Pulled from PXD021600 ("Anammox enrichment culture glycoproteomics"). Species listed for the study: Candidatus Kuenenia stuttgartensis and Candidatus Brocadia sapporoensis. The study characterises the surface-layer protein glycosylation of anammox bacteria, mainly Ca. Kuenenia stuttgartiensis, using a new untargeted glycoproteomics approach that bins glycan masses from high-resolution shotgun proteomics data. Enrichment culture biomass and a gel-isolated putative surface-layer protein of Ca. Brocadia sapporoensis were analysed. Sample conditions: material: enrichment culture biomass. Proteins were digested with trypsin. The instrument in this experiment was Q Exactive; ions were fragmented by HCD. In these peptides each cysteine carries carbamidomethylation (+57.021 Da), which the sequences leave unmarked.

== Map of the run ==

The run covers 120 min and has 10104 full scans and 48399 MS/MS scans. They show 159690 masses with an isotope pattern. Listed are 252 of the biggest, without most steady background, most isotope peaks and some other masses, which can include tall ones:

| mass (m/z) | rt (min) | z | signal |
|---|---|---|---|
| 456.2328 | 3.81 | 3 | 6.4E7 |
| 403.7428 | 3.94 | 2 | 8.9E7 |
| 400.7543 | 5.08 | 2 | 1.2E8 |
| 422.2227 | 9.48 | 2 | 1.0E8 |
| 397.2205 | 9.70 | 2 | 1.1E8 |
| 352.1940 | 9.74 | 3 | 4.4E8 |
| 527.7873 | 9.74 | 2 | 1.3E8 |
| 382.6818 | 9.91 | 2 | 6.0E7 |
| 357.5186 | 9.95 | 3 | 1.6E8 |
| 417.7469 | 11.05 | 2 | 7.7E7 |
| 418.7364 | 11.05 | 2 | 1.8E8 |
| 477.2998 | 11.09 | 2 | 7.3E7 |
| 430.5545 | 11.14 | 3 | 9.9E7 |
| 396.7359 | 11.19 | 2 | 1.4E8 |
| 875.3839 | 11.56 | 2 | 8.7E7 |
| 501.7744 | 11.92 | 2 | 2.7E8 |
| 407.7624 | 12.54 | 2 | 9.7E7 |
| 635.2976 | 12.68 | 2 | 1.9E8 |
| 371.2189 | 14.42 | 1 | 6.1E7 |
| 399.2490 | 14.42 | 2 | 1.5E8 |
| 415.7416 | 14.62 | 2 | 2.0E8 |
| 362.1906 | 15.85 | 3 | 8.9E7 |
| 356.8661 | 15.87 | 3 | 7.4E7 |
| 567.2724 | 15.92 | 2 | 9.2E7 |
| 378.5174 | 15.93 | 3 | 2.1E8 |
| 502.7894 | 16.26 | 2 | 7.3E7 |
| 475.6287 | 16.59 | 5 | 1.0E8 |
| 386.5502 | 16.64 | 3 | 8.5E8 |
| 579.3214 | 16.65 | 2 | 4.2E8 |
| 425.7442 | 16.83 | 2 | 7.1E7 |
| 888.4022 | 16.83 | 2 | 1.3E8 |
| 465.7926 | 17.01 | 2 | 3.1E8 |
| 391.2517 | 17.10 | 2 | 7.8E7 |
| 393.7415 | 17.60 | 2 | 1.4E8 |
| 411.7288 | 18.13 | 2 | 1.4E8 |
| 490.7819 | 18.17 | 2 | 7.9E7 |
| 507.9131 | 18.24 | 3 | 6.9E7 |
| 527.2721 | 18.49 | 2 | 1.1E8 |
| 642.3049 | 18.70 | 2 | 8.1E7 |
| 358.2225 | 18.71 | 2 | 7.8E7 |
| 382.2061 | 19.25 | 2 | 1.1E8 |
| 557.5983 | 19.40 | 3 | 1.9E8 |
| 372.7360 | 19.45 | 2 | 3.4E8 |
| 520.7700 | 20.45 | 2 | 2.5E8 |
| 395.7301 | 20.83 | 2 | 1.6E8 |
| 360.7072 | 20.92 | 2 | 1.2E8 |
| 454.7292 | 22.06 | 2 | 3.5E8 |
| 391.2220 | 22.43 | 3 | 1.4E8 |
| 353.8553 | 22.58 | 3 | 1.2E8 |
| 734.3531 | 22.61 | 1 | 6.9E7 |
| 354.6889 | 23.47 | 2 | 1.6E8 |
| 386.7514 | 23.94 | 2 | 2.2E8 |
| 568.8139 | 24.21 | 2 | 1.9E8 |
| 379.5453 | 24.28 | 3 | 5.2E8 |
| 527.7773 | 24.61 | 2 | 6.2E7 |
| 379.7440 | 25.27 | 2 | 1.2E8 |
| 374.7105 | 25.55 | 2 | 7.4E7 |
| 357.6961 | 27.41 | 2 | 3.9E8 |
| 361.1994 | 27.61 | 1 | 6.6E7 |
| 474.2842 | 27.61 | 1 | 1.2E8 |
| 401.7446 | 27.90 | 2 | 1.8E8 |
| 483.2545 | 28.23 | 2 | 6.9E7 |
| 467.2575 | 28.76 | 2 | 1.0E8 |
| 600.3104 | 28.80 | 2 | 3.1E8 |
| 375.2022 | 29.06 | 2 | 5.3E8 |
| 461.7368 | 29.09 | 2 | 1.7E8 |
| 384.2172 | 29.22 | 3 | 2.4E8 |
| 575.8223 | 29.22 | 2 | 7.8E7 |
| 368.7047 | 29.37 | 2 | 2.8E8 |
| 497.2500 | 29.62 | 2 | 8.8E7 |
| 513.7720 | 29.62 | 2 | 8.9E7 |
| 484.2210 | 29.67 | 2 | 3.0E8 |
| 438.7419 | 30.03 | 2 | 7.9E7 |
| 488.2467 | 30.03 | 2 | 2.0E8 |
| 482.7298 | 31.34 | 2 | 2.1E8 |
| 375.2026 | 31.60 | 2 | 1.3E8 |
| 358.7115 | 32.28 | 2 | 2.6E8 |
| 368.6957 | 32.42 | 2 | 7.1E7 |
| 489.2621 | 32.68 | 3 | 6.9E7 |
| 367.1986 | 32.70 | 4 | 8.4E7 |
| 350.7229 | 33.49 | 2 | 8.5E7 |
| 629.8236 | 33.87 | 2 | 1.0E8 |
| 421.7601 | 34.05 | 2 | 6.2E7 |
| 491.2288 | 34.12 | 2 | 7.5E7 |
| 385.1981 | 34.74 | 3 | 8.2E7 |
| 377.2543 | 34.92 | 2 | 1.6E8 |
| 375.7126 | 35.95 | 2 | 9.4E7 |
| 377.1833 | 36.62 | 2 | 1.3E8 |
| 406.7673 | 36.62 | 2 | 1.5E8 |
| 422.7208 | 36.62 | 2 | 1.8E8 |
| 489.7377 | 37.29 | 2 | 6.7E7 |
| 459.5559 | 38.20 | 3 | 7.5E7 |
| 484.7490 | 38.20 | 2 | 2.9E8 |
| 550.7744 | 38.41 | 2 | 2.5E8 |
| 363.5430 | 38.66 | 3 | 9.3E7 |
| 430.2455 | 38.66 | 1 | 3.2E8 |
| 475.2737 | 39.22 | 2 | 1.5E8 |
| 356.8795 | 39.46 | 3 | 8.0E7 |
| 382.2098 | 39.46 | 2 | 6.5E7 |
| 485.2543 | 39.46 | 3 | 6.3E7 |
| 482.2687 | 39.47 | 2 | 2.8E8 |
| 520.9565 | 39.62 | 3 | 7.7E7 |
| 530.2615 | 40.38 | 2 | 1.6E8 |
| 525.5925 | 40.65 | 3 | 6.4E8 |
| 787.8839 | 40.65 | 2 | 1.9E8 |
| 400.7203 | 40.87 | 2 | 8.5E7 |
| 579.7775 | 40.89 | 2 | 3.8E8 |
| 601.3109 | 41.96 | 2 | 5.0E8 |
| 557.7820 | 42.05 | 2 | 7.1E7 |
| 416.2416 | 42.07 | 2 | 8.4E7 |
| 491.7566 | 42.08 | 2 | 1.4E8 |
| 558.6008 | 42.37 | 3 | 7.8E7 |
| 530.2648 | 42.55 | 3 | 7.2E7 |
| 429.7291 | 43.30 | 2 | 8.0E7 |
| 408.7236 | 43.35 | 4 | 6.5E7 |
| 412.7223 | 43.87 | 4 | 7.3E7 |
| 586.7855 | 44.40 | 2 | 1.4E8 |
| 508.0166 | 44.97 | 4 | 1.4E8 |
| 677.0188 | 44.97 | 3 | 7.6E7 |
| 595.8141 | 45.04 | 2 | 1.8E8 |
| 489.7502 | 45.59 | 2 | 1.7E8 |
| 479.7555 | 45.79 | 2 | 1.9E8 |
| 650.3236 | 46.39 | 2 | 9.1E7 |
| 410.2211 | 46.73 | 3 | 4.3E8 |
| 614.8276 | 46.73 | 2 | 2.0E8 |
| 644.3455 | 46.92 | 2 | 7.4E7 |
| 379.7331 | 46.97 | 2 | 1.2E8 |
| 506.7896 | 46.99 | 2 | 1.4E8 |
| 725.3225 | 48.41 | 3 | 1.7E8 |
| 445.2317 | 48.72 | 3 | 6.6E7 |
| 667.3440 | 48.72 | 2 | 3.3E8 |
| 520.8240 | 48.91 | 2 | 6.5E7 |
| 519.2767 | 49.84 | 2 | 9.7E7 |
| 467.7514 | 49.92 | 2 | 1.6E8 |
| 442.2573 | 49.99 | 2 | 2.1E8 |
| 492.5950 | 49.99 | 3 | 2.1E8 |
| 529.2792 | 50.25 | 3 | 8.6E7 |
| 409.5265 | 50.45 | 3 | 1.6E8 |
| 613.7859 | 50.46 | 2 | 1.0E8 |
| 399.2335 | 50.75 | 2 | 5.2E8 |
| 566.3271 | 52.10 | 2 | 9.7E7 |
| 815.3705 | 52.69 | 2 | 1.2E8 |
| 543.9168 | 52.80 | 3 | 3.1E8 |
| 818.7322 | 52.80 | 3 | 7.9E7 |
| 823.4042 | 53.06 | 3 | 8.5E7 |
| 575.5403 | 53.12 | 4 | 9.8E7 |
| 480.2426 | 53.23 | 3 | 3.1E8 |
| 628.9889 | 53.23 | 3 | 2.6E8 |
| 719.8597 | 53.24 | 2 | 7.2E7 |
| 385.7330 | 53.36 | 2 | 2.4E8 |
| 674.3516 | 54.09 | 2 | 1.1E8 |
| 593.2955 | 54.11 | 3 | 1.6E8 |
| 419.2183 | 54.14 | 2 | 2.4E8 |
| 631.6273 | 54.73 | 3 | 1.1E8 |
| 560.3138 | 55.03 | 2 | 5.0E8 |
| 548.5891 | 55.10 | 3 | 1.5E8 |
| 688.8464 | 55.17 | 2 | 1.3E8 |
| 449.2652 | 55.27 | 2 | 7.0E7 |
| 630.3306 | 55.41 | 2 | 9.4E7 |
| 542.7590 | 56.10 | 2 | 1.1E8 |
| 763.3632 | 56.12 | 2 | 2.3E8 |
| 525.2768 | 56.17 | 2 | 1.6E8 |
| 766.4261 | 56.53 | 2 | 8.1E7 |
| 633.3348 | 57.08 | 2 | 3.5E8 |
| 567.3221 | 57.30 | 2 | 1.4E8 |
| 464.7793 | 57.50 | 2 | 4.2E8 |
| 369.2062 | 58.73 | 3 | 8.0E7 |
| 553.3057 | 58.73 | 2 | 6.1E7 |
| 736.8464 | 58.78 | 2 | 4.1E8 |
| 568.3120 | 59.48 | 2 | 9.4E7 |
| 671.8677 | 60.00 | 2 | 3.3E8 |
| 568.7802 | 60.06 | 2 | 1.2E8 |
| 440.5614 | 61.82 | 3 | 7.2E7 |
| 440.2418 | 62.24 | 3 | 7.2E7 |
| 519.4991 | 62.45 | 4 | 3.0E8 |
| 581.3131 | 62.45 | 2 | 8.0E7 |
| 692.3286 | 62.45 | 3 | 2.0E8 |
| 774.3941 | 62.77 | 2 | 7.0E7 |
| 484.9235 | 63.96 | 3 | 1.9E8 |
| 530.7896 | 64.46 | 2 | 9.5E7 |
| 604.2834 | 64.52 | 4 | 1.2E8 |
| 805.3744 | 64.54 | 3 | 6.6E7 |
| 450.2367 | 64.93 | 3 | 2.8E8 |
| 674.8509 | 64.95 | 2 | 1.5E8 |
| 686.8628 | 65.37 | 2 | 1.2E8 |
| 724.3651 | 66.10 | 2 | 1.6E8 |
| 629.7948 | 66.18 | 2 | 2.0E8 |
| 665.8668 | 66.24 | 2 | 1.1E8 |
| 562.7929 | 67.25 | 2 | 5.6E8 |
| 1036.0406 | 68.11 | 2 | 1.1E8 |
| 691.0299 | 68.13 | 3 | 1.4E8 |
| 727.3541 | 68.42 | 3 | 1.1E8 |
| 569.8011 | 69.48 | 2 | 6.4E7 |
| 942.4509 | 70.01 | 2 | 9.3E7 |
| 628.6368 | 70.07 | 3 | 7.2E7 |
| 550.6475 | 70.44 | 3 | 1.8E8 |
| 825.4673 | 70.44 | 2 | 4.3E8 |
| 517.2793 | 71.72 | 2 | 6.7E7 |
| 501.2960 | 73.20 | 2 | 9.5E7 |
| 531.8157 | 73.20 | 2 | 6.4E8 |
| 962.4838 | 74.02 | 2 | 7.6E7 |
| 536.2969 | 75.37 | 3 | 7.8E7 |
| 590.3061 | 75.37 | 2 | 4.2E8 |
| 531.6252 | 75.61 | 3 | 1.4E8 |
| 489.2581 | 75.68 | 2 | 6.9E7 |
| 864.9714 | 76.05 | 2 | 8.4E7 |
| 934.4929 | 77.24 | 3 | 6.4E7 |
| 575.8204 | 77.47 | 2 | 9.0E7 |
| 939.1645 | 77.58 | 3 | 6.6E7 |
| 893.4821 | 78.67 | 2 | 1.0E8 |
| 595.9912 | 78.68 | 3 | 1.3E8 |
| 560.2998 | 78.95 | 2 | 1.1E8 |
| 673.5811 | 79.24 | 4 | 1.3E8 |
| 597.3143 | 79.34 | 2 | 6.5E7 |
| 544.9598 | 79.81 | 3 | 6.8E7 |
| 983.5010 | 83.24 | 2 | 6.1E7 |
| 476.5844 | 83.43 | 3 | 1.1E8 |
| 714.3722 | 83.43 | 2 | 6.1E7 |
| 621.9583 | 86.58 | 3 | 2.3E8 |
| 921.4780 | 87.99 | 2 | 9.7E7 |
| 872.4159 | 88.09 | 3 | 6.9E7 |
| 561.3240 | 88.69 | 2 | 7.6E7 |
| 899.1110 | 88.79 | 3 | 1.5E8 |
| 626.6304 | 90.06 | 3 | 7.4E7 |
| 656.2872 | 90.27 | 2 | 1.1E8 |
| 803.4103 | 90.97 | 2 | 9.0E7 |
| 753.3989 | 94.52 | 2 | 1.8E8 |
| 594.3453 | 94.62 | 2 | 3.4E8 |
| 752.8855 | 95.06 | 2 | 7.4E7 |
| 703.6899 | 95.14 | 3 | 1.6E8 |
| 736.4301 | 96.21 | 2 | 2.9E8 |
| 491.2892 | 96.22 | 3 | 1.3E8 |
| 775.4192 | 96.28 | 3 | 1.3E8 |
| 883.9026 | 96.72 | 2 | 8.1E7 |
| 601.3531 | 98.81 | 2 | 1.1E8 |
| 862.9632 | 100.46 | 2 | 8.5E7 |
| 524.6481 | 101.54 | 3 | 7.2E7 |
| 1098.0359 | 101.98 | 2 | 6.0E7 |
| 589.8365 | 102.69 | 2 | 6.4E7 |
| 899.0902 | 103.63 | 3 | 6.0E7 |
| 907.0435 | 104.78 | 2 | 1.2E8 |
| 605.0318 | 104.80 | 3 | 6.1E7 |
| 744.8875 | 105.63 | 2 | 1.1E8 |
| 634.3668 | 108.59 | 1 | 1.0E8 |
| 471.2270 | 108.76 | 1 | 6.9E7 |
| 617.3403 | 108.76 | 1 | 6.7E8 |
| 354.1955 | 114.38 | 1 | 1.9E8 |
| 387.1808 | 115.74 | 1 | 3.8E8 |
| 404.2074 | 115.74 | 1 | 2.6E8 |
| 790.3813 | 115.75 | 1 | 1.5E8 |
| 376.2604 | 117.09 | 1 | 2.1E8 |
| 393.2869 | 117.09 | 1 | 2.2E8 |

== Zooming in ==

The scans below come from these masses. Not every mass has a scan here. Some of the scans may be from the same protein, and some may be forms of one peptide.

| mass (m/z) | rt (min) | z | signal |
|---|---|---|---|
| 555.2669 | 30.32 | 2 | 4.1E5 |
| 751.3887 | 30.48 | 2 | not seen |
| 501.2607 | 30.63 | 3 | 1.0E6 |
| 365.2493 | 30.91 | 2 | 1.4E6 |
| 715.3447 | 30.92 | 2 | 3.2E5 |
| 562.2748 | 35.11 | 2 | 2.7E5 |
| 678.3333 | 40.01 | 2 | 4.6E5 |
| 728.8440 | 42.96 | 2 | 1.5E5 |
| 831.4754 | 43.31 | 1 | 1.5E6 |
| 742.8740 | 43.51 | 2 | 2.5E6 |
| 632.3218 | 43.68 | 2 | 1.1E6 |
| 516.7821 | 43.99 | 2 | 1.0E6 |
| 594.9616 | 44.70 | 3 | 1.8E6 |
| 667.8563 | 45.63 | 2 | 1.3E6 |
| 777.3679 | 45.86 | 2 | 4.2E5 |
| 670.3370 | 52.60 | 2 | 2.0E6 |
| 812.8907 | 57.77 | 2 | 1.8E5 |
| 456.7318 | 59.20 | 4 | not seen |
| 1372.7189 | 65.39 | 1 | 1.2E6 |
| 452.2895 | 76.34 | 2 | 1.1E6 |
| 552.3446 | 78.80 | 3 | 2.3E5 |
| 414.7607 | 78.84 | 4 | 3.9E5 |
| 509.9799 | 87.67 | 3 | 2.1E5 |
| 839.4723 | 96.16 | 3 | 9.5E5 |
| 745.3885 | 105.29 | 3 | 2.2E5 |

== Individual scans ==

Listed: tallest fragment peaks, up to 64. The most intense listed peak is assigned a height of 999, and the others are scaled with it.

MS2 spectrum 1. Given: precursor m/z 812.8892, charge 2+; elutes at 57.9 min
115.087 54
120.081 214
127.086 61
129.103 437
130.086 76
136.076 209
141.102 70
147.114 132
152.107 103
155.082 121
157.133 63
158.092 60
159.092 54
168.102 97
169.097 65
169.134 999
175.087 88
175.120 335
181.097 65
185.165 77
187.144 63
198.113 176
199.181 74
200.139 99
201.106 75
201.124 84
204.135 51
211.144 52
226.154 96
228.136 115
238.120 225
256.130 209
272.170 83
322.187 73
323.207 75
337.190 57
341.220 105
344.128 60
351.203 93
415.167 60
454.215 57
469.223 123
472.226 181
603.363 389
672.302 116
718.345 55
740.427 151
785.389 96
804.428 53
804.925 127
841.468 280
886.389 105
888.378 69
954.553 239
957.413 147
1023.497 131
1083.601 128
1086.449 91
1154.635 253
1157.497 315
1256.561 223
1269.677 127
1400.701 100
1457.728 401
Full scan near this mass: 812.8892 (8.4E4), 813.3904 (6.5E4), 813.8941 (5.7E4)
Interpretation: GPTIVAEASNTDMYR
Confidence: high
Lower-ranked matches: none found
Source protein: Ribosome hibernation promoting factor (KsCSTR_03280, Q1PXY8, Kuenenia stuttgartiensis)
Marked peaks:
127.086 a2
136.076 immonium Y
155.082 b2
158.092 y1-NH3
175.120 y1
228.136 a3
238.120 b3-H2O
256.130 b3
351.203 b4-H2O
469.223 y3
957.413 y8
1086.449 y9
1157.497 y10
1256.561 y11

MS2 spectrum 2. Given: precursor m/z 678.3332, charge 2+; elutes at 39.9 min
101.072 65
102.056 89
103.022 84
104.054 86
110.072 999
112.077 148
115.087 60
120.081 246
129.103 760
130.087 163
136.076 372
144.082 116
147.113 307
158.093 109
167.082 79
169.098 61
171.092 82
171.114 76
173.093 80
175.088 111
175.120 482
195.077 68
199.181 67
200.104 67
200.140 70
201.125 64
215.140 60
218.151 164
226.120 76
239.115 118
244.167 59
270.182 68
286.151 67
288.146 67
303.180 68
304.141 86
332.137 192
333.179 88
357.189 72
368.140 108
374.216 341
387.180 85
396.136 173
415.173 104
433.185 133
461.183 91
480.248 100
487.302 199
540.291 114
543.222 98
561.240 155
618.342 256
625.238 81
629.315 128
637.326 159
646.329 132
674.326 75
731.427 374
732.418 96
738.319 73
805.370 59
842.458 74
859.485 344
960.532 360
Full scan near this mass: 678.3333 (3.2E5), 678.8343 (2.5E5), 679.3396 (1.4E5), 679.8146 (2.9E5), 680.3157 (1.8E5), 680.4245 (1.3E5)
Interpretation: (-17.03)-QM(+15.99)HTQLMIAQR
Confidence: high
Lower-ranked matches: none found
Source protein: Uncharacterized protein (KsCSTR_32160, Q1Q4S1, Kuenenia stuttgartiensis)
Marked peaks:
101.072 immonium Q
104.054 immonium M
110.072 immonium H
158.093 y1-NH3
175.120 y1
195.077 b2-CH4SO
200.104 AQ internal
239.115 HT internal
286.151 y2-NH3
303.180 y2
332.137 b3-CH4SO
357.189 y3-NH3
368.140 a3
374.216 y3
396.136 b3
433.185 b4-CH4SO
487.302 y4
540.291 y9-H2O++
561.240 b5-CH4SO
618.342 y5
625.238 b5
674.326 b6-CH4SO
731.427 y6
805.370 b7-CH4SO
842.458 y7-NH3
859.485 y7
960.532 y8

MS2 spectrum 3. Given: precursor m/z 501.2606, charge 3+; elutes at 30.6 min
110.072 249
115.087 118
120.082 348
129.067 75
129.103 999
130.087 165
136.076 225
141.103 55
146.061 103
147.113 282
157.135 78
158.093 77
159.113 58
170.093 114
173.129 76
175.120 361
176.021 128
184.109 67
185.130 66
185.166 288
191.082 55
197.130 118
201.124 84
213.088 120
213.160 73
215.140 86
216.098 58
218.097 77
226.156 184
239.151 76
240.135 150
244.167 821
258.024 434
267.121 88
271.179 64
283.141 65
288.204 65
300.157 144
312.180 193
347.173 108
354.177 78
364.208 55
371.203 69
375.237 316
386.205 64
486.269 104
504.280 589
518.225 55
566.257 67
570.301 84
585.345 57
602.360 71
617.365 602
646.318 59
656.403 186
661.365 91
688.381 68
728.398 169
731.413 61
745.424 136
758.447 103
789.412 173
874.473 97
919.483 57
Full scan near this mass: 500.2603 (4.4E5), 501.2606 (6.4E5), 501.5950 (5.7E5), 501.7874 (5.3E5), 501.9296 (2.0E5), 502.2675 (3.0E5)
Interpretation: QKNPDSSQIESLR
Confidence: high
Lower-ranked matches: none found
Source protein: Uncharacterized protein (KsCSTR_32160, Q1Q4S1, Kuenenia stuttgartiensis)
Marked peaks:
158.093 y1-NH3
175.120 y1
239.151 b2-H2O
240.135 b2-NH3
271.179 y2-NH3
283.141 b5-H2O++
288.204 y2
354.177 b3-NH3
364.208 y6-H2O++
371.203 b3
375.237 y3
486.269 y4-H2O
504.280 y4
566.257 b5-NH3
617.365 y5
728.398 y6-NH3
745.424 y6
919.483 y8

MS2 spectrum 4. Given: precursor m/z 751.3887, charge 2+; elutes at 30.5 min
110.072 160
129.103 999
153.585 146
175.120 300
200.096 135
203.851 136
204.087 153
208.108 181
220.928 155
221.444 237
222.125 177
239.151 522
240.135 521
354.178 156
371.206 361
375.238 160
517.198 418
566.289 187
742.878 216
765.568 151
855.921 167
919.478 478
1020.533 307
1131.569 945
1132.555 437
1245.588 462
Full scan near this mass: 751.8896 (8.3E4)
Same neutral mass as scan 3, at another charge and at about the same time. Recurring here: scan 3's b3, y1 and y3.
Interpretation: QKNPDSSQIESLR
Confidence: fairly high
Lower-ranked matches: none found
Source protein: Uncharacterized protein (KsCSTR_32160, Q1Q4S1, Kuenenia stuttgartiensis)
Marked peaks:
175.120 y1
239.151 b2-H2O
240.135 b2-NH3
354.178 b3-NH3
371.206 b3
375.238 y3
566.289 y10++
742.878 p-NH3++
1131.569 y10

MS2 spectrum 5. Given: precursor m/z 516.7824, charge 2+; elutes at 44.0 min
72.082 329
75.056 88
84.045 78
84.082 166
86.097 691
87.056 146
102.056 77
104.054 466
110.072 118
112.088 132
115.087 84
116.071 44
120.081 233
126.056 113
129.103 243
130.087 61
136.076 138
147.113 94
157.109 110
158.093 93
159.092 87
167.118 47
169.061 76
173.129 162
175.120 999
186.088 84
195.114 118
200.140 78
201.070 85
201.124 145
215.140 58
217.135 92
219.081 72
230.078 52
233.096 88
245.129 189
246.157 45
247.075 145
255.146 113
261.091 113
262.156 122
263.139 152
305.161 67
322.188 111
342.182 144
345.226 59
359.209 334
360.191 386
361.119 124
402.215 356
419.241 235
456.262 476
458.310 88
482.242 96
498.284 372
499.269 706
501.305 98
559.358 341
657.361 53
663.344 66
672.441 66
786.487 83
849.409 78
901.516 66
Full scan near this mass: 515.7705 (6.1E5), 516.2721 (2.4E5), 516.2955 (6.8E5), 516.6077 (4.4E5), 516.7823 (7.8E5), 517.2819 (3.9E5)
Interpretation: MDNITIVAR
Confidence: high
Lower-ranked matches: none found
Source protein: Ribosome hibernation promoting factor (KsCSTR_03280, Q1PXY8, Kuenenia stuttgartiensis)
Marked peaks:
72.082 immonium V
86.097 immonium L/I
87.056 immonium N
104.054 immonium M
112.088 immonium R-NH3
157.109 y1-H2O
158.093 y1-NH3
175.120 y1
219.081 a2
246.157 y2
247.075 b2
345.226 y3
361.119 b3
458.310 y4
559.358 y5
672.441 y6
786.487 y7
901.516 y8

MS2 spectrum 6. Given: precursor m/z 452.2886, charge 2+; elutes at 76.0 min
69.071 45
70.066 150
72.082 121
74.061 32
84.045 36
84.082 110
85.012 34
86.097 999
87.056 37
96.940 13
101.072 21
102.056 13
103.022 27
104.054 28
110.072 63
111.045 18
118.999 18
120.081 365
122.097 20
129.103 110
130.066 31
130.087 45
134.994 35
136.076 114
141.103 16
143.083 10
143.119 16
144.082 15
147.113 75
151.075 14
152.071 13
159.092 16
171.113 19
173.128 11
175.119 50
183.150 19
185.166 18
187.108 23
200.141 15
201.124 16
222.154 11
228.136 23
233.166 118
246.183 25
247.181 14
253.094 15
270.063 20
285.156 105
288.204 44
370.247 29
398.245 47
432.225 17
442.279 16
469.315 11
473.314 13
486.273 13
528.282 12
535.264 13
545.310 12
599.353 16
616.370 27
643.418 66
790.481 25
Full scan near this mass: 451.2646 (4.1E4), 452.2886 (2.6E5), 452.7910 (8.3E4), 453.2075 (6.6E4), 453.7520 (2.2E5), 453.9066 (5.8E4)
Interpretation: IFGLNLVK
Confidence: high
Lower-ranked matches: none found
Source protein: Aspartokinase (lysC, Q1Q5R5, Kuenenia stuttgartiensis)
Marked peaks:
72.082 immonium V
84.082 immonium K-NH3
86.097 immonium L/I
87.056 immonium N
120.081 immonium F
129.103 y1-H2O
130.087 y1-NH3
143.119 GL-CO internal
147.113 y1
171.113 GL internal
200.141 LN-CO internal
228.136 LN internal
233.166 a2
246.183 y2
285.156 GLN internal
398.245 GLNL internal
432.225 FGLN internal
473.314 y4
528.282 b5-NH3
545.310 b5
643.418 y6
790.481 y7

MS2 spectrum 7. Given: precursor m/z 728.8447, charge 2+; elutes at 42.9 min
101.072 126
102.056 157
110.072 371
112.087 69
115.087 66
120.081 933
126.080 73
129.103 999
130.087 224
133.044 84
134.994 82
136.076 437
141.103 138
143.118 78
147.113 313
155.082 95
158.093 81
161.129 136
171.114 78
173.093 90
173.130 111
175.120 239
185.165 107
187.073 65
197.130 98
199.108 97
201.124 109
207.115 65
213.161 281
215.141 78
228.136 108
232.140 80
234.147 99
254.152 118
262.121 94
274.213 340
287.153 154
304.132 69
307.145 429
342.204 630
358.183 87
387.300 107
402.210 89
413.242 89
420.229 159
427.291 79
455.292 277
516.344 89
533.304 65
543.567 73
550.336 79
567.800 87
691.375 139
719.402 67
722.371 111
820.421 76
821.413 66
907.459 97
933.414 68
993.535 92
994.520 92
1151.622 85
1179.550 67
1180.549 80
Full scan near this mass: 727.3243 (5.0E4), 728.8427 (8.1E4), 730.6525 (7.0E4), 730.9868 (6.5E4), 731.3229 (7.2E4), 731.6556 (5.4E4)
Interpretation: SSFNNSEGTLICK
Confidence: high
Lower-ranked matches: none found
Source protein: Aspartokinase (lysC, Q1Q5R5, Kuenenia stuttgartiensis)
Marked peaks:
102.056 immonium E
120.081 immonium F
129.103 y1-H2O
130.087 y1-NH3
133.044 immonium C(cam)
147.113 y1
304.132 b3-H2O
307.145 y2
420.229 y3
691.375 y6
820.421 y7
907.459 y8

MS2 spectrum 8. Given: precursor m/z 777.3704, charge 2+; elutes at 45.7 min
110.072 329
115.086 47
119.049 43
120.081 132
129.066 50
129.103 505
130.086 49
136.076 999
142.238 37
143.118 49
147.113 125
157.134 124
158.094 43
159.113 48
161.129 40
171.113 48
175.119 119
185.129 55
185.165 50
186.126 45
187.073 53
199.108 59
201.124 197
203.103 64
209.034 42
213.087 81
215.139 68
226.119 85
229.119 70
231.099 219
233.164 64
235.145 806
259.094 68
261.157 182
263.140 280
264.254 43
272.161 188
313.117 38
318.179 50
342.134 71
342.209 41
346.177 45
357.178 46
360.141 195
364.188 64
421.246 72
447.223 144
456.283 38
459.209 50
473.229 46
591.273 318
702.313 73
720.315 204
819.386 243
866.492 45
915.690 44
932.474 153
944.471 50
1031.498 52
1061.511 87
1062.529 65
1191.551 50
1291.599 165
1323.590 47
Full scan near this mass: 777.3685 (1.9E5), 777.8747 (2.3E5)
Interpretation: YVTEEIVEGSGENK
Confidence: high
Lower-ranked matches: none found
Source protein: Putative signal peptide peptidase SppA (KsCSTR_41800, Q1PXJ8, Kuenenia stuttgartiensis)
Marked peaks:
129.103 y1-H2O
130.086 y1-NH3
136.076 immonium Y
147.113 y1
187.073 EG internal
201.124 VT internal
203.103 TE-CO internal
213.087 TE-H2O internal
229.119 VE internal
231.099 TE internal
235.145 a2
259.094 EE internal
261.157 y2
263.140 b2
346.177 b3-H2O
360.141 TEE internal
364.188 b3
447.223 y4
459.209 VTEE internal
473.229 TEEI internal
591.273 y6
702.313 y7-H2O
720.315 y7
819.386 y8
932.474 y9
1061.511 y10
1291.599 y12

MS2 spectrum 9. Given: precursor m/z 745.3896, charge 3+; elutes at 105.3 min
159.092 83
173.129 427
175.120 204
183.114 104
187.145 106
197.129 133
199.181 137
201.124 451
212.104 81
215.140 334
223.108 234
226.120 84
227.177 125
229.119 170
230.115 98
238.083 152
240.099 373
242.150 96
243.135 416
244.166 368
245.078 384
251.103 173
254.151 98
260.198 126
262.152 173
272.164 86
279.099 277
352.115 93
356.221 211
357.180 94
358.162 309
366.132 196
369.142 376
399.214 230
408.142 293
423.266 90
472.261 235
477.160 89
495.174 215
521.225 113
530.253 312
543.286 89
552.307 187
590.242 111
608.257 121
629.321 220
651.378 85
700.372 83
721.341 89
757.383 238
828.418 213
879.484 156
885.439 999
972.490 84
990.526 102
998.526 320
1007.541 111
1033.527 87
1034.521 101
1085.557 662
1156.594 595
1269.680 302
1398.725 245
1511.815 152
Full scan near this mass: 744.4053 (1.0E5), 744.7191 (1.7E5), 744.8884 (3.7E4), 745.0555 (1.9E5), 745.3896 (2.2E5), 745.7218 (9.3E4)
Interpretation: ISYDEILELASLGAQVMHSR picked at isotope +2
Confidence: high
Lower-ranked matches: none found
Source protein: Aspartokinase (lysC, Q1Q5R5, Kuenenia stuttgartiensis)
Marked peaks:
173.129 a2
175.120 y1
183.114 b2-H2O
199.181 IL-CO internal
201.124 b2
215.140 EI-CO internal
223.108 SY-CO internal
227.177 IL internal
242.150 LGA internal
243.135 EI internal
245.078 DE internal
251.103 SY internal
254.151 LAS-H2O internal
262.152 y2
272.164 LAS internal
279.099 YD internal
356.221 EIL internal
358.162 DEI internal
366.132 SYD internal
399.214 y3
408.142 YDE internal
495.174 SYDE internal
521.225 YDEI internal
530.253 y4
543.286 y10++
590.242 b5-H2O
608.257 b5
629.321 y5
721.341 b6
757.383 y6
828.418 y7
885.439 y8
998.526 y9
1085.557 y10
1156.594 y11
1269.680 y12
1398.725 y13
1511.815 y14

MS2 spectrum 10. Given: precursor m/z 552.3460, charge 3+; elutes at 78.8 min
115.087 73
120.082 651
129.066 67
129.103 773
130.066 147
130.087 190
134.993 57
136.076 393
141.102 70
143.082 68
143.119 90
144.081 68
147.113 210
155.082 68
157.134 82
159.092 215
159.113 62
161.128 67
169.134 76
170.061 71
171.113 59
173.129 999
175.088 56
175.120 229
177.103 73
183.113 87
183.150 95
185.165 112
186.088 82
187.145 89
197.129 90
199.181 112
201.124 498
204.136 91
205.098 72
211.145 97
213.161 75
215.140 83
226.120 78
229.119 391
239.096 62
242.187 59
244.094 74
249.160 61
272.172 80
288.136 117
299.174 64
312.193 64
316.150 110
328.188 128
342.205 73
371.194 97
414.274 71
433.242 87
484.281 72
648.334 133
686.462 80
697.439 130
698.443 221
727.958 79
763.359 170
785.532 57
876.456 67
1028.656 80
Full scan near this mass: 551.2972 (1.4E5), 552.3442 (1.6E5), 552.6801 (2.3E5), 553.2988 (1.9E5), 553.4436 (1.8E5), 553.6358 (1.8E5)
Interpretation: SIDIVVDKVVAQLKK
Confidence: fairly high
Lower-ranked matches: none found
Source protein: Ribosome hibernation promoting factor (KsCSTR_03280, Q1PXY8, Kuenenia stuttgartiensis)
Marked peaks:
129.103 y1-H2O
130.087 y1-NH3
147.113 y1
173.129 a2
183.113 b2-H2O
201.124 b2
299.174 VAQ internal
316.150 b3
328.188 DIV internal
342.205 IDI internal
686.462 y6
727.958 y13++
785.532 y7
1028.656 y9

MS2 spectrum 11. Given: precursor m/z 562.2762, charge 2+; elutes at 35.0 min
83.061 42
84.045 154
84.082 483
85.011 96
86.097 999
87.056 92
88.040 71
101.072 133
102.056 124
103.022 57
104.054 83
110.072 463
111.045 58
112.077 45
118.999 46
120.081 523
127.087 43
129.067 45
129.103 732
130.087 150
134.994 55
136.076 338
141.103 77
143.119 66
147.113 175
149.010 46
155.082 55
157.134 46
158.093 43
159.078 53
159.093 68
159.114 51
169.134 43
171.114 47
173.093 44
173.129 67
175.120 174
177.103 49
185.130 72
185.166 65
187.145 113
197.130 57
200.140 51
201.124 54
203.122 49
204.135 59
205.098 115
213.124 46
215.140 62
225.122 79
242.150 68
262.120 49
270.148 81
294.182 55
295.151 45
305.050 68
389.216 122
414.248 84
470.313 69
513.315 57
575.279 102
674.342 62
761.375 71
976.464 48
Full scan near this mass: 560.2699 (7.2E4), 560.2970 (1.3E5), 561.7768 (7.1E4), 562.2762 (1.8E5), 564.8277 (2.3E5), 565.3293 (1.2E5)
Interpretation: FGGTSVADAE(+14.02)R
Confidence: medium
Lower-ranked matches: none found
Source protein: Aspartokinase (lysC, Q1Q5R5, Kuenenia stuttgartiensis), if the peptide is right
Marked peaks:
88.040 immonium D
120.081 immonium F
158.093 y1-NH3
175.120 y1
177.103 a2
205.098 b2
262.120 b3
389.216 y3
575.279 y5
674.342 y6
761.375 y7
976.464 y10

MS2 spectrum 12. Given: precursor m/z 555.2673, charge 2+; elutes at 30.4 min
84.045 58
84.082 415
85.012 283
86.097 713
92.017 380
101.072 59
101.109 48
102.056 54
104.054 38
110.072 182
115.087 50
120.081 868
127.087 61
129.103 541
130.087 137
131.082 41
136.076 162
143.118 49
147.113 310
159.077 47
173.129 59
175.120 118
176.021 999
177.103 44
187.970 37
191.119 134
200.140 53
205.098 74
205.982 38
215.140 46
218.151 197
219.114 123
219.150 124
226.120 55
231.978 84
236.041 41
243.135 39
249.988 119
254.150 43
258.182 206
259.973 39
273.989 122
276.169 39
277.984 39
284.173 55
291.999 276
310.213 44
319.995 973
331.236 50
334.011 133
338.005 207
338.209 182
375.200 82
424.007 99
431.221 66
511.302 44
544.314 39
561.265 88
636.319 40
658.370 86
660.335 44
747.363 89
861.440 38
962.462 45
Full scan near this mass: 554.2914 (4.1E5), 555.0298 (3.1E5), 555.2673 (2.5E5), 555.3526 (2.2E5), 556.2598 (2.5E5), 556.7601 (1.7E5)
Interpretation: FGGTSVADAER
Confidence: fairly high
Lower-ranked matches: none found
Source protein: Aspartokinase (lysC, Q1Q5R5, Kuenenia stuttgartiensis)
Marked peaks:
84.045 immonium E-H2O
102.056 immonium E
120.081 immonium F
175.120 y1
177.103 a2
205.098 b2
375.200 y3
561.265 y5
660.335 y6
747.363 y7
962.462 y10

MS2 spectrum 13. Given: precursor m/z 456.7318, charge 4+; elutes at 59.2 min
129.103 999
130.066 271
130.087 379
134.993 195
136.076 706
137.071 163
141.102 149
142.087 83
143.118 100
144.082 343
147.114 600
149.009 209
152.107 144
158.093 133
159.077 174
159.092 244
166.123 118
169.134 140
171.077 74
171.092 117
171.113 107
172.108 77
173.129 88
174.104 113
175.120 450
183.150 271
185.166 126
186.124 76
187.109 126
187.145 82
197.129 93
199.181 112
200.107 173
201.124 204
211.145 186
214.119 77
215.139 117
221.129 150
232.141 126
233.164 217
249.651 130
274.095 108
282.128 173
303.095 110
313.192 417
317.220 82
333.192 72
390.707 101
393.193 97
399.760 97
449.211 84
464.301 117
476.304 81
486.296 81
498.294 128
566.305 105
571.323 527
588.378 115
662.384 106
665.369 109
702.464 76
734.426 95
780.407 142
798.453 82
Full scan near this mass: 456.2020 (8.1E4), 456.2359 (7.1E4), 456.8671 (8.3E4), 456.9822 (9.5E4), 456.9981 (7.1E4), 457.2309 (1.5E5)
Interpretation: unassigned

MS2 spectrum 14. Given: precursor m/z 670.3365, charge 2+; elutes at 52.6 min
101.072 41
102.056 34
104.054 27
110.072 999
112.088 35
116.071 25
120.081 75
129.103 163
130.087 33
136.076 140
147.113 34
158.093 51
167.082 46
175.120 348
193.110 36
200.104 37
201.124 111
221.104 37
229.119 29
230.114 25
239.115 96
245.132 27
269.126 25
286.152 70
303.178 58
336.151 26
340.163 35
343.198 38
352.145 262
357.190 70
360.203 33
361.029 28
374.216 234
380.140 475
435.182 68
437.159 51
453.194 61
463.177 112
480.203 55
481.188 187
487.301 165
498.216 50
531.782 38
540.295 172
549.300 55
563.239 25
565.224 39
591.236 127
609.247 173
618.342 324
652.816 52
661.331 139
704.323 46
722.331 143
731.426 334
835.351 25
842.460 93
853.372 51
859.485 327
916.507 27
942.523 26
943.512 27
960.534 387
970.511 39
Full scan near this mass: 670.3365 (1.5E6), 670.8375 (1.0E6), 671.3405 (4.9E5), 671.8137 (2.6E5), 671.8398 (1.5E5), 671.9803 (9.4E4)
Against scan 2, the neutral mass is about 15.99 Da lighter. Shared peaks include that scan's y1, y2, y3, y4, y5, y6, y7 and y8. Moved by the same mass: that scan's b3 to 380.140, b5 to 609.247.
Interpretation: (-17.03)-QMHTQLMIAQR
Confidence: high
Lower-ranked matches: none found
Source protein: Uncharacterized protein (KsCSTR_32160, Q1Q4S1, Kuenenia stuttgartiensis)
Marked peaks:
101.072 immonium Q
104.054 immonium M
110.072 immonium H
112.088 immonium R-NH3
158.093 y1-NH3
175.120 y1
200.104 AQ internal
221.104 HT-H2O internal
230.114 TQ internal
239.115 HT internal
245.132 LM internal
286.152 y2-NH3
303.178 y2
343.198 TQL internal
352.145 a3
357.190 y3-NH3
374.216 y3
380.140 b3
453.194 a4
463.177 b4-H2O
481.188 b4
487.301 y4
498.216 MHTQ internal
540.295 y9-H2O++
549.300 y9++
591.236 b5-H2O
609.247 b5
618.342 y5
661.331 p-H2O++
704.323 b6-H2O
722.331 b6
731.426 y6
842.460 y7-NH3
853.372 b7
859.485 y7
942.523 y8-H2O
943.512 y8-NH3
960.534 y8

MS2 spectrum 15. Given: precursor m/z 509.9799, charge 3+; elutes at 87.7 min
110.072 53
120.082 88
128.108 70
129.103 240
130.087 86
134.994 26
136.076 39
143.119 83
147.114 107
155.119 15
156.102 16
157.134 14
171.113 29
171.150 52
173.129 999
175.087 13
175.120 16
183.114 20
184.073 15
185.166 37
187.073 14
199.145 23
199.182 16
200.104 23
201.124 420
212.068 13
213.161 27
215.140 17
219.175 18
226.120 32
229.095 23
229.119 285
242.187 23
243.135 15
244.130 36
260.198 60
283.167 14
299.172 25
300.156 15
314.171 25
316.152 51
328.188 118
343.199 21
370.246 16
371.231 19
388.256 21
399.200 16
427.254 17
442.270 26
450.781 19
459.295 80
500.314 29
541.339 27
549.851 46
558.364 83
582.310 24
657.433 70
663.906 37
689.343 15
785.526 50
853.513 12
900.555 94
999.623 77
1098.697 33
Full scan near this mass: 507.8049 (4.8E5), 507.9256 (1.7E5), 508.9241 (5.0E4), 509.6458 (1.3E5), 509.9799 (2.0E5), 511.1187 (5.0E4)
Interpretation: SIDIVVDKVVAQLK picked at isotope +1
Confidence: high
Lower-ranked matches: none found
Source protein: Ribosome hibernation promoting factor (KsCSTR_03280, Q1PXY8, Kuenenia stuttgartiensis)
Marked peaks:
129.103 y1-H2O
130.087 y1-NH3
143.119 VA-CO internal
147.114 y1
171.113 VA internal
171.150 VV-CO internal
173.129 a2
183.114 b2-H2O
185.166 IV-CO internal
199.145 VV internal
200.104 AQ internal
201.124 b2
213.161 IV internal
229.119 ID internal
242.187 y2-H2O
244.130 DK internal
260.198 y2
299.172 VAQ internal
314.171 VVD internal
316.152 b3
328.188 DIV internal
343.199 VDK internal
370.246 y3-H2O
371.231 y3-NH3
388.256 y3
427.254 DIVV internal
442.270 y4-NH3
450.781 y8++
459.295 y4
500.314 y9++
541.339 y5-NH3
549.851 y10++
558.364 y5
657.433 y6
663.906 y12++
785.526 y7
900.555 y8
999.623 y9
1098.697 y10

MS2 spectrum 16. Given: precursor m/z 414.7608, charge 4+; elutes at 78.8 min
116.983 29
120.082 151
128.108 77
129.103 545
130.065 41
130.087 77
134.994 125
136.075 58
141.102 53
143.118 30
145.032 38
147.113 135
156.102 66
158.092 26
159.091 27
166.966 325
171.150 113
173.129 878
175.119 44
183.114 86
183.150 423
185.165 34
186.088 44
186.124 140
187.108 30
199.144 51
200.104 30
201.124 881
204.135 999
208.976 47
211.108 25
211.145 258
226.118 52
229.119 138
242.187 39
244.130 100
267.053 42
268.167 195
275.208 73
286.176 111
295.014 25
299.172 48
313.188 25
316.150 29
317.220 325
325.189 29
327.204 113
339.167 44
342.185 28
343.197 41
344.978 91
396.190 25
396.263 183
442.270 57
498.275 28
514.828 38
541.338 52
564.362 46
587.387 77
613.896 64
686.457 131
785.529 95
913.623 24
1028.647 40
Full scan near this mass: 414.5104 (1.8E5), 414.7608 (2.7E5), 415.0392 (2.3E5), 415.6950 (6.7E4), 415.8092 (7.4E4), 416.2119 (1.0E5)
Interpretation: SIDIVVDKVVAQLKK picked at isotope +1
Confidence: high
Lower-ranked matches: none found
Source protein: Ribosome hibernation promoting factor (KsCSTR_03280, Q1PXY8, Kuenenia stuttgartiensis)
Marked peaks:
129.103 y1-H2O
130.087 y1-NH3
147.113 y1
173.129 a2
183.114 b2-H2O
201.124 b2
275.208 y2
299.172 VAQ internal
313.188 AQL internal
316.150 b3
343.197 VDK internal
442.270 VVDK internal
514.828 y9++
564.362 y10++
587.387 y5
613.896 y11++
686.457 y6
785.529 y7
913.623 y8
1028.647 y9

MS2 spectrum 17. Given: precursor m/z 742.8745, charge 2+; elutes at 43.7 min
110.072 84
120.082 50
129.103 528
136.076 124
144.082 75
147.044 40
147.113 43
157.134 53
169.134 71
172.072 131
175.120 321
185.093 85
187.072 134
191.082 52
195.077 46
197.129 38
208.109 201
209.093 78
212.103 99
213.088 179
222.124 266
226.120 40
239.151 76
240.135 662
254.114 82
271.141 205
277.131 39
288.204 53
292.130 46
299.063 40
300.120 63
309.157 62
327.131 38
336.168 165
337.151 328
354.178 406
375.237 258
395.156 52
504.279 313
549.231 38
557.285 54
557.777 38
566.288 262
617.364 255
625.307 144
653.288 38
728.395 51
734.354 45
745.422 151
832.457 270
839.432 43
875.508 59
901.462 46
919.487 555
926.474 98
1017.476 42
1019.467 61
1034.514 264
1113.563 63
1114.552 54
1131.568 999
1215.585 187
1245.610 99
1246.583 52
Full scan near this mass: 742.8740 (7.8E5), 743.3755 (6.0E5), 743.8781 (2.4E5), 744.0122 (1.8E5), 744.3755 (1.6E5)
Against scan 3, the neutral mass is about 17.03 Da lighter. Recurring here: scan 3's y1, y2, y3, y4, y5, y6 and y8. Shifted by that mass: scan 3's b3 to 354.178.
Interpretation: (-17.03)-QKNPDSSQIESLR
Confidence: high
Lower-ranked matches: none found
Source protein: Uncharacterized protein (KsCSTR_32160, Q1Q4S1, Kuenenia stuttgartiensis)
Marked peaks:
175.120 y1
185.093 PD-CO internal
212.103 NP internal
213.088 PD internal
222.124 b2-H2O
240.135 b2
288.204 y2
300.120 PDS internal
327.131 NPD internal
336.168 b3-H2O
337.151 b3-NH3
354.178 b3
375.237 y3
504.279 y4
549.231 b5-NH3
557.285 y10-H2O++
557.777 y10-NH3++
566.288 y10++
617.364 y5
653.288 b6
728.395 y6-NH3
734.354 p-NH3++
745.422 y6
832.457 y7
919.487 y8
1034.514 y9
1113.563 y10-H2O
1131.568 y10
1245.610 y11

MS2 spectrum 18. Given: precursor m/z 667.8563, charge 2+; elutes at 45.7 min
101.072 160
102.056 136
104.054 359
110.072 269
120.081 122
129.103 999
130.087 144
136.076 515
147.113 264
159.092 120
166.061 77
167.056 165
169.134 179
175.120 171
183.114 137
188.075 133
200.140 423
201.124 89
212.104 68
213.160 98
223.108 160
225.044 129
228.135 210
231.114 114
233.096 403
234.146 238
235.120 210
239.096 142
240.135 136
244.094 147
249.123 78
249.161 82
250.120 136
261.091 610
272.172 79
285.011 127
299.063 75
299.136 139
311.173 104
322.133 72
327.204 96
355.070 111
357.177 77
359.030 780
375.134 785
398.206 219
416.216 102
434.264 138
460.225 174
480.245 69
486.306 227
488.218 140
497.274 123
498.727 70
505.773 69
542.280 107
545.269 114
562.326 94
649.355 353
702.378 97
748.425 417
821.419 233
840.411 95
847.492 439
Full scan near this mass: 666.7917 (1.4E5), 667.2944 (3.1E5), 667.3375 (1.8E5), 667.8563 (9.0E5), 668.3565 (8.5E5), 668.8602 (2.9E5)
Interpretation: MENIVVSGATVSK
Confidence: high
Lower-ranked matches: none found
Source protein: Aspartokinase (lysC, Q1Q5R5, Kuenenia stuttgartiensis)
Marked peaks:
102.056 immonium E
104.054 immonium M
129.103 y1-H2O
130.087 y1-NH3
147.113 y1
233.096 a2
234.146 y2
261.091 b2
327.204 NIV internal
357.177 ENI internal
375.134 b3
434.264 y4
460.225 a4
488.218 b4
562.326 y6
649.355 y7
748.425 y8
847.492 y9

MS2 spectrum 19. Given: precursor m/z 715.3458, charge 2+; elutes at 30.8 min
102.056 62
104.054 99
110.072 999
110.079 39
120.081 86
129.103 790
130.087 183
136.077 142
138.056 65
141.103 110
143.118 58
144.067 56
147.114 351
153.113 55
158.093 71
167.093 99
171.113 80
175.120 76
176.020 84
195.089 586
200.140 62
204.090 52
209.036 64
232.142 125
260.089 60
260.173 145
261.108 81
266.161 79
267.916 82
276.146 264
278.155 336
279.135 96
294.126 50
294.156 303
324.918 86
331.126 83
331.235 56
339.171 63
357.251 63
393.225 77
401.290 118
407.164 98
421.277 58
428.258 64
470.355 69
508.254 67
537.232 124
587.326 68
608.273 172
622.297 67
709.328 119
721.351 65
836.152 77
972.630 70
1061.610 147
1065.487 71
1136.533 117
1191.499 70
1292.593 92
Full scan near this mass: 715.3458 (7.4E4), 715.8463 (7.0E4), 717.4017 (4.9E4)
Interpretation: HGVVDNSIASGDMK
Confidence: high
Lower-ranked matches: none found
Source protein: Putative signal peptide peptidase SppA (KsCSTR_41800, Q1PXJ8, Kuenenia stuttgartiensis)
Marked peaks:
104.054 immonium M
110.072 immonium H
129.103 y1-H2O
130.087 y1-NH3
147.114 y1
167.093 a2
195.089 b2
260.089 SGD internal
266.161 a3
276.146 b3-H2O
278.155 y2
294.156 b3
331.126 ASGD internal
393.225 b4
508.254 b5
537.232 y5
608.273 y6
622.297 b6
709.328 b7
721.351 y7
1136.533 y11

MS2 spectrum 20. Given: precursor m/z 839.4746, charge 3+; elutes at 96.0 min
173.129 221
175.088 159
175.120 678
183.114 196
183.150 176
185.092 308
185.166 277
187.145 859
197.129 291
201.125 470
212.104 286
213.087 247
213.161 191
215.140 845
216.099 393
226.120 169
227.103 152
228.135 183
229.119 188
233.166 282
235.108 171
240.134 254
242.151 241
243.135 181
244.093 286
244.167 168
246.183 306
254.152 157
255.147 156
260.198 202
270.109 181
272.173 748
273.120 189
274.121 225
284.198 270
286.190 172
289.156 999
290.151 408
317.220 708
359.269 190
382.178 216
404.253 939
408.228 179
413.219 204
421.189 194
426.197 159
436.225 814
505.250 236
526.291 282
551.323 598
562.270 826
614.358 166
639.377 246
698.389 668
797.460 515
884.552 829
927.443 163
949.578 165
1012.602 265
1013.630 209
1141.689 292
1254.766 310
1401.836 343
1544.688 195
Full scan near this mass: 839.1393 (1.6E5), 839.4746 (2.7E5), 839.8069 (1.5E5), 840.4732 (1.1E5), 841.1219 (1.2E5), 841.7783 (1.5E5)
Interpretation: GILTNETTGNLFIEKPSIVEIVK picked at isotope +1
Confidence: medium
Lower-ranked matches: GILTN(+0.98)ETTGNLFIEKPSIVEIVK (very low); GILTNETTGN(+0.98)LFIEKPSIVEIVK (very low)
The extra dalton could be deamidation or an isotope peak.
Source protein: Putative signal peptide peptidase SppA (KsCSTR_41800, Q1PXJ8, Kuenenia stuttgartiensis)
Marked peaks (best match):
246.183 y2
284.198 b3
359.269 y3
884.552 y8
1141.689 y10
1254.766 y11
1401.836 y12

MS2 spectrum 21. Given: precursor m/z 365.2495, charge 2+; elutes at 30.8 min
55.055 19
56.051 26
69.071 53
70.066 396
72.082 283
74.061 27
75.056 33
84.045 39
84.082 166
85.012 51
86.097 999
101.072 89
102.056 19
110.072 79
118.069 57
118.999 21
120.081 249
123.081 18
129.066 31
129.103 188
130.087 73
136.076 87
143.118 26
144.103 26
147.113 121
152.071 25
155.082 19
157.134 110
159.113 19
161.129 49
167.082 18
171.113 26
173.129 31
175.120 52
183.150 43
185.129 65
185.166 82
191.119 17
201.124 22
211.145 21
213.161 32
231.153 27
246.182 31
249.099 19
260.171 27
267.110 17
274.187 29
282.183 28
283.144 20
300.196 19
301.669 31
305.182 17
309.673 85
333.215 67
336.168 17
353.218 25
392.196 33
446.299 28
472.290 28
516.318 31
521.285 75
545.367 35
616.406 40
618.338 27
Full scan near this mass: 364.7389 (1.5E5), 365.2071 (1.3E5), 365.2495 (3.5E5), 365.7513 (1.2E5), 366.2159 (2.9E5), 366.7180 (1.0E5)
Interpretation: IAVISVK
Confidence: high
Lower-ranked matches: none found
Source protein: Putative signal peptide peptidase SppA (KsCSTR_41800, Q1PXJ8, Kuenenia stuttgartiensis)
Marked peaks:
72.082 immonium V
84.082 immonium K-NH3
86.097 immonium L/I
129.103 y1-H2O
130.087 y1-NH3
143.118 AV-CO internal
147.113 y1
157.134 a2
171.113 AV internal
173.129 IS-CO internal
185.129 b2
185.166 VI-CO internal
201.124 IS internal
213.161 VI internal
246.182 y2
300.196 y6-NH3++
333.215 y3
446.299 y4
545.367 y5
616.406 y6

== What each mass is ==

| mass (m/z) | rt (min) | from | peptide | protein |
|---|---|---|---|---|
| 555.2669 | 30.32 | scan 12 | FGGTSVADAER | lysC |
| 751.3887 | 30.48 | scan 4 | QKNPDSSQIESLR | Uncharacterized protein (Q1Q4S1) |
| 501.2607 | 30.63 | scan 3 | QKNPDSSQIESLR | Uncharacterized protein (Q1Q4S1) |
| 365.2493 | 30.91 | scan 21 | IAVISVK | Putative signal peptide peptidase SppA (Q1PXJ8) |
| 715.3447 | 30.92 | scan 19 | HGVVDNSIASGDMK | Putative signal peptide peptidase SppA (Q1PXJ8) |
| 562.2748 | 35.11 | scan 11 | FGGTSVADAE(+14.02)R (uncertain) | lysC, if the peptide is right |
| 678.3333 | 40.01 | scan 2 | (-17.03)-QM(+15.99)HTQLMIAQR | Uncharacterized protein (Q1Q4S1) |
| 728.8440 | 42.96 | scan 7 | SSFNNSEGTLICK | lysC |
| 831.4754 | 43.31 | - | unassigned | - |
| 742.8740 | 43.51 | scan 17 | (-17.03)-QKNPDSSQIESLR | Uncharacterized protein (Q1Q4S1) |
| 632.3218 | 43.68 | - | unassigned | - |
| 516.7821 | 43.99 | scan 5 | MDNITIVAR | Ribosome hibernation promoting factor (Q1PXY8) |
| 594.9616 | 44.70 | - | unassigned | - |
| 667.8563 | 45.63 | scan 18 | MENIVVSGATVSK | lysC |
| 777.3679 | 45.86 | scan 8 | YVTEEIVEGSGENK | Putative signal peptide peptidase SppA (Q1PXJ8) |
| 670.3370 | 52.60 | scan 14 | (-17.03)-QMHTQLMIAQR | Uncharacterized protein (Q1Q4S1) |
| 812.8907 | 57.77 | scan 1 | GPTIVAEASNTDMYR | Ribosome hibernation promoting factor (Q1PXY8) |
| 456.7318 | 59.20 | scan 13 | unassigned | - |
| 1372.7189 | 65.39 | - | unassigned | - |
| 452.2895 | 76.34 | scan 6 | IFGLNLVK | lysC |
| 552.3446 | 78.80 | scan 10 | SIDIVVDKVVAQLKK | Ribosome hibernation promoting factor (Q1PXY8) |
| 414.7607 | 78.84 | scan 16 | SIDIVVDKVVAQLKK picked at isotope +1 | Ribosome hibernation promoting factor (Q1PXY8) |
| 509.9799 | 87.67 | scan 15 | SIDIVVDKVVAQLK picked at isotope +1 | Ribosome hibernation promoting factor (Q1PXY8) |
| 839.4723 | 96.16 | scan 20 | GILTNETTGNLFIEKPSIVEIVK picked at isotope +1 (uncertain) | Putative signal peptide peptidase SppA (Q1PXJ8) |
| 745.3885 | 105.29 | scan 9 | ISYDEILELASLGAQVMHSR picked at isotope +2 | lysC |

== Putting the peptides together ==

- Scans 1, 5, 10, 15 and 16: 4 peptides of Ribosome hibernation promoting factor (KsCSTR_03280, Q1PXY8, Kuenenia stuttgartiensis). These scans cover residues 1-9 and 61-90 of its 119 residues.
- Scans 2, 3, 4, 14 and 17: 2 peptides of Uncharacterized protein (KsCSTR_32160, Q1Q4S1, Kuenenia stuttgartiensis). These scans cover residues 31-54 of its 77 residues.
- Scans 6, 7, 9, 12 and 18: 5 peptides of Aspartokinase (lysC, Q1Q5R5, Kuenenia stuttgartiensis). These scans cover residues 8-18, 195-214, 230-242, 247-259 and 399-406 of its 413 residues. Scan 11 may belong here too.
- Scans 8, 19, 20 and 21: 4 peptides of Putative signal peptide peptidase SppA (KsCSTR_41800, Q1PXJ8, Kuenenia stuttgartiensis). These scans cover residues 69-112 and 208-221 of its 362 residues.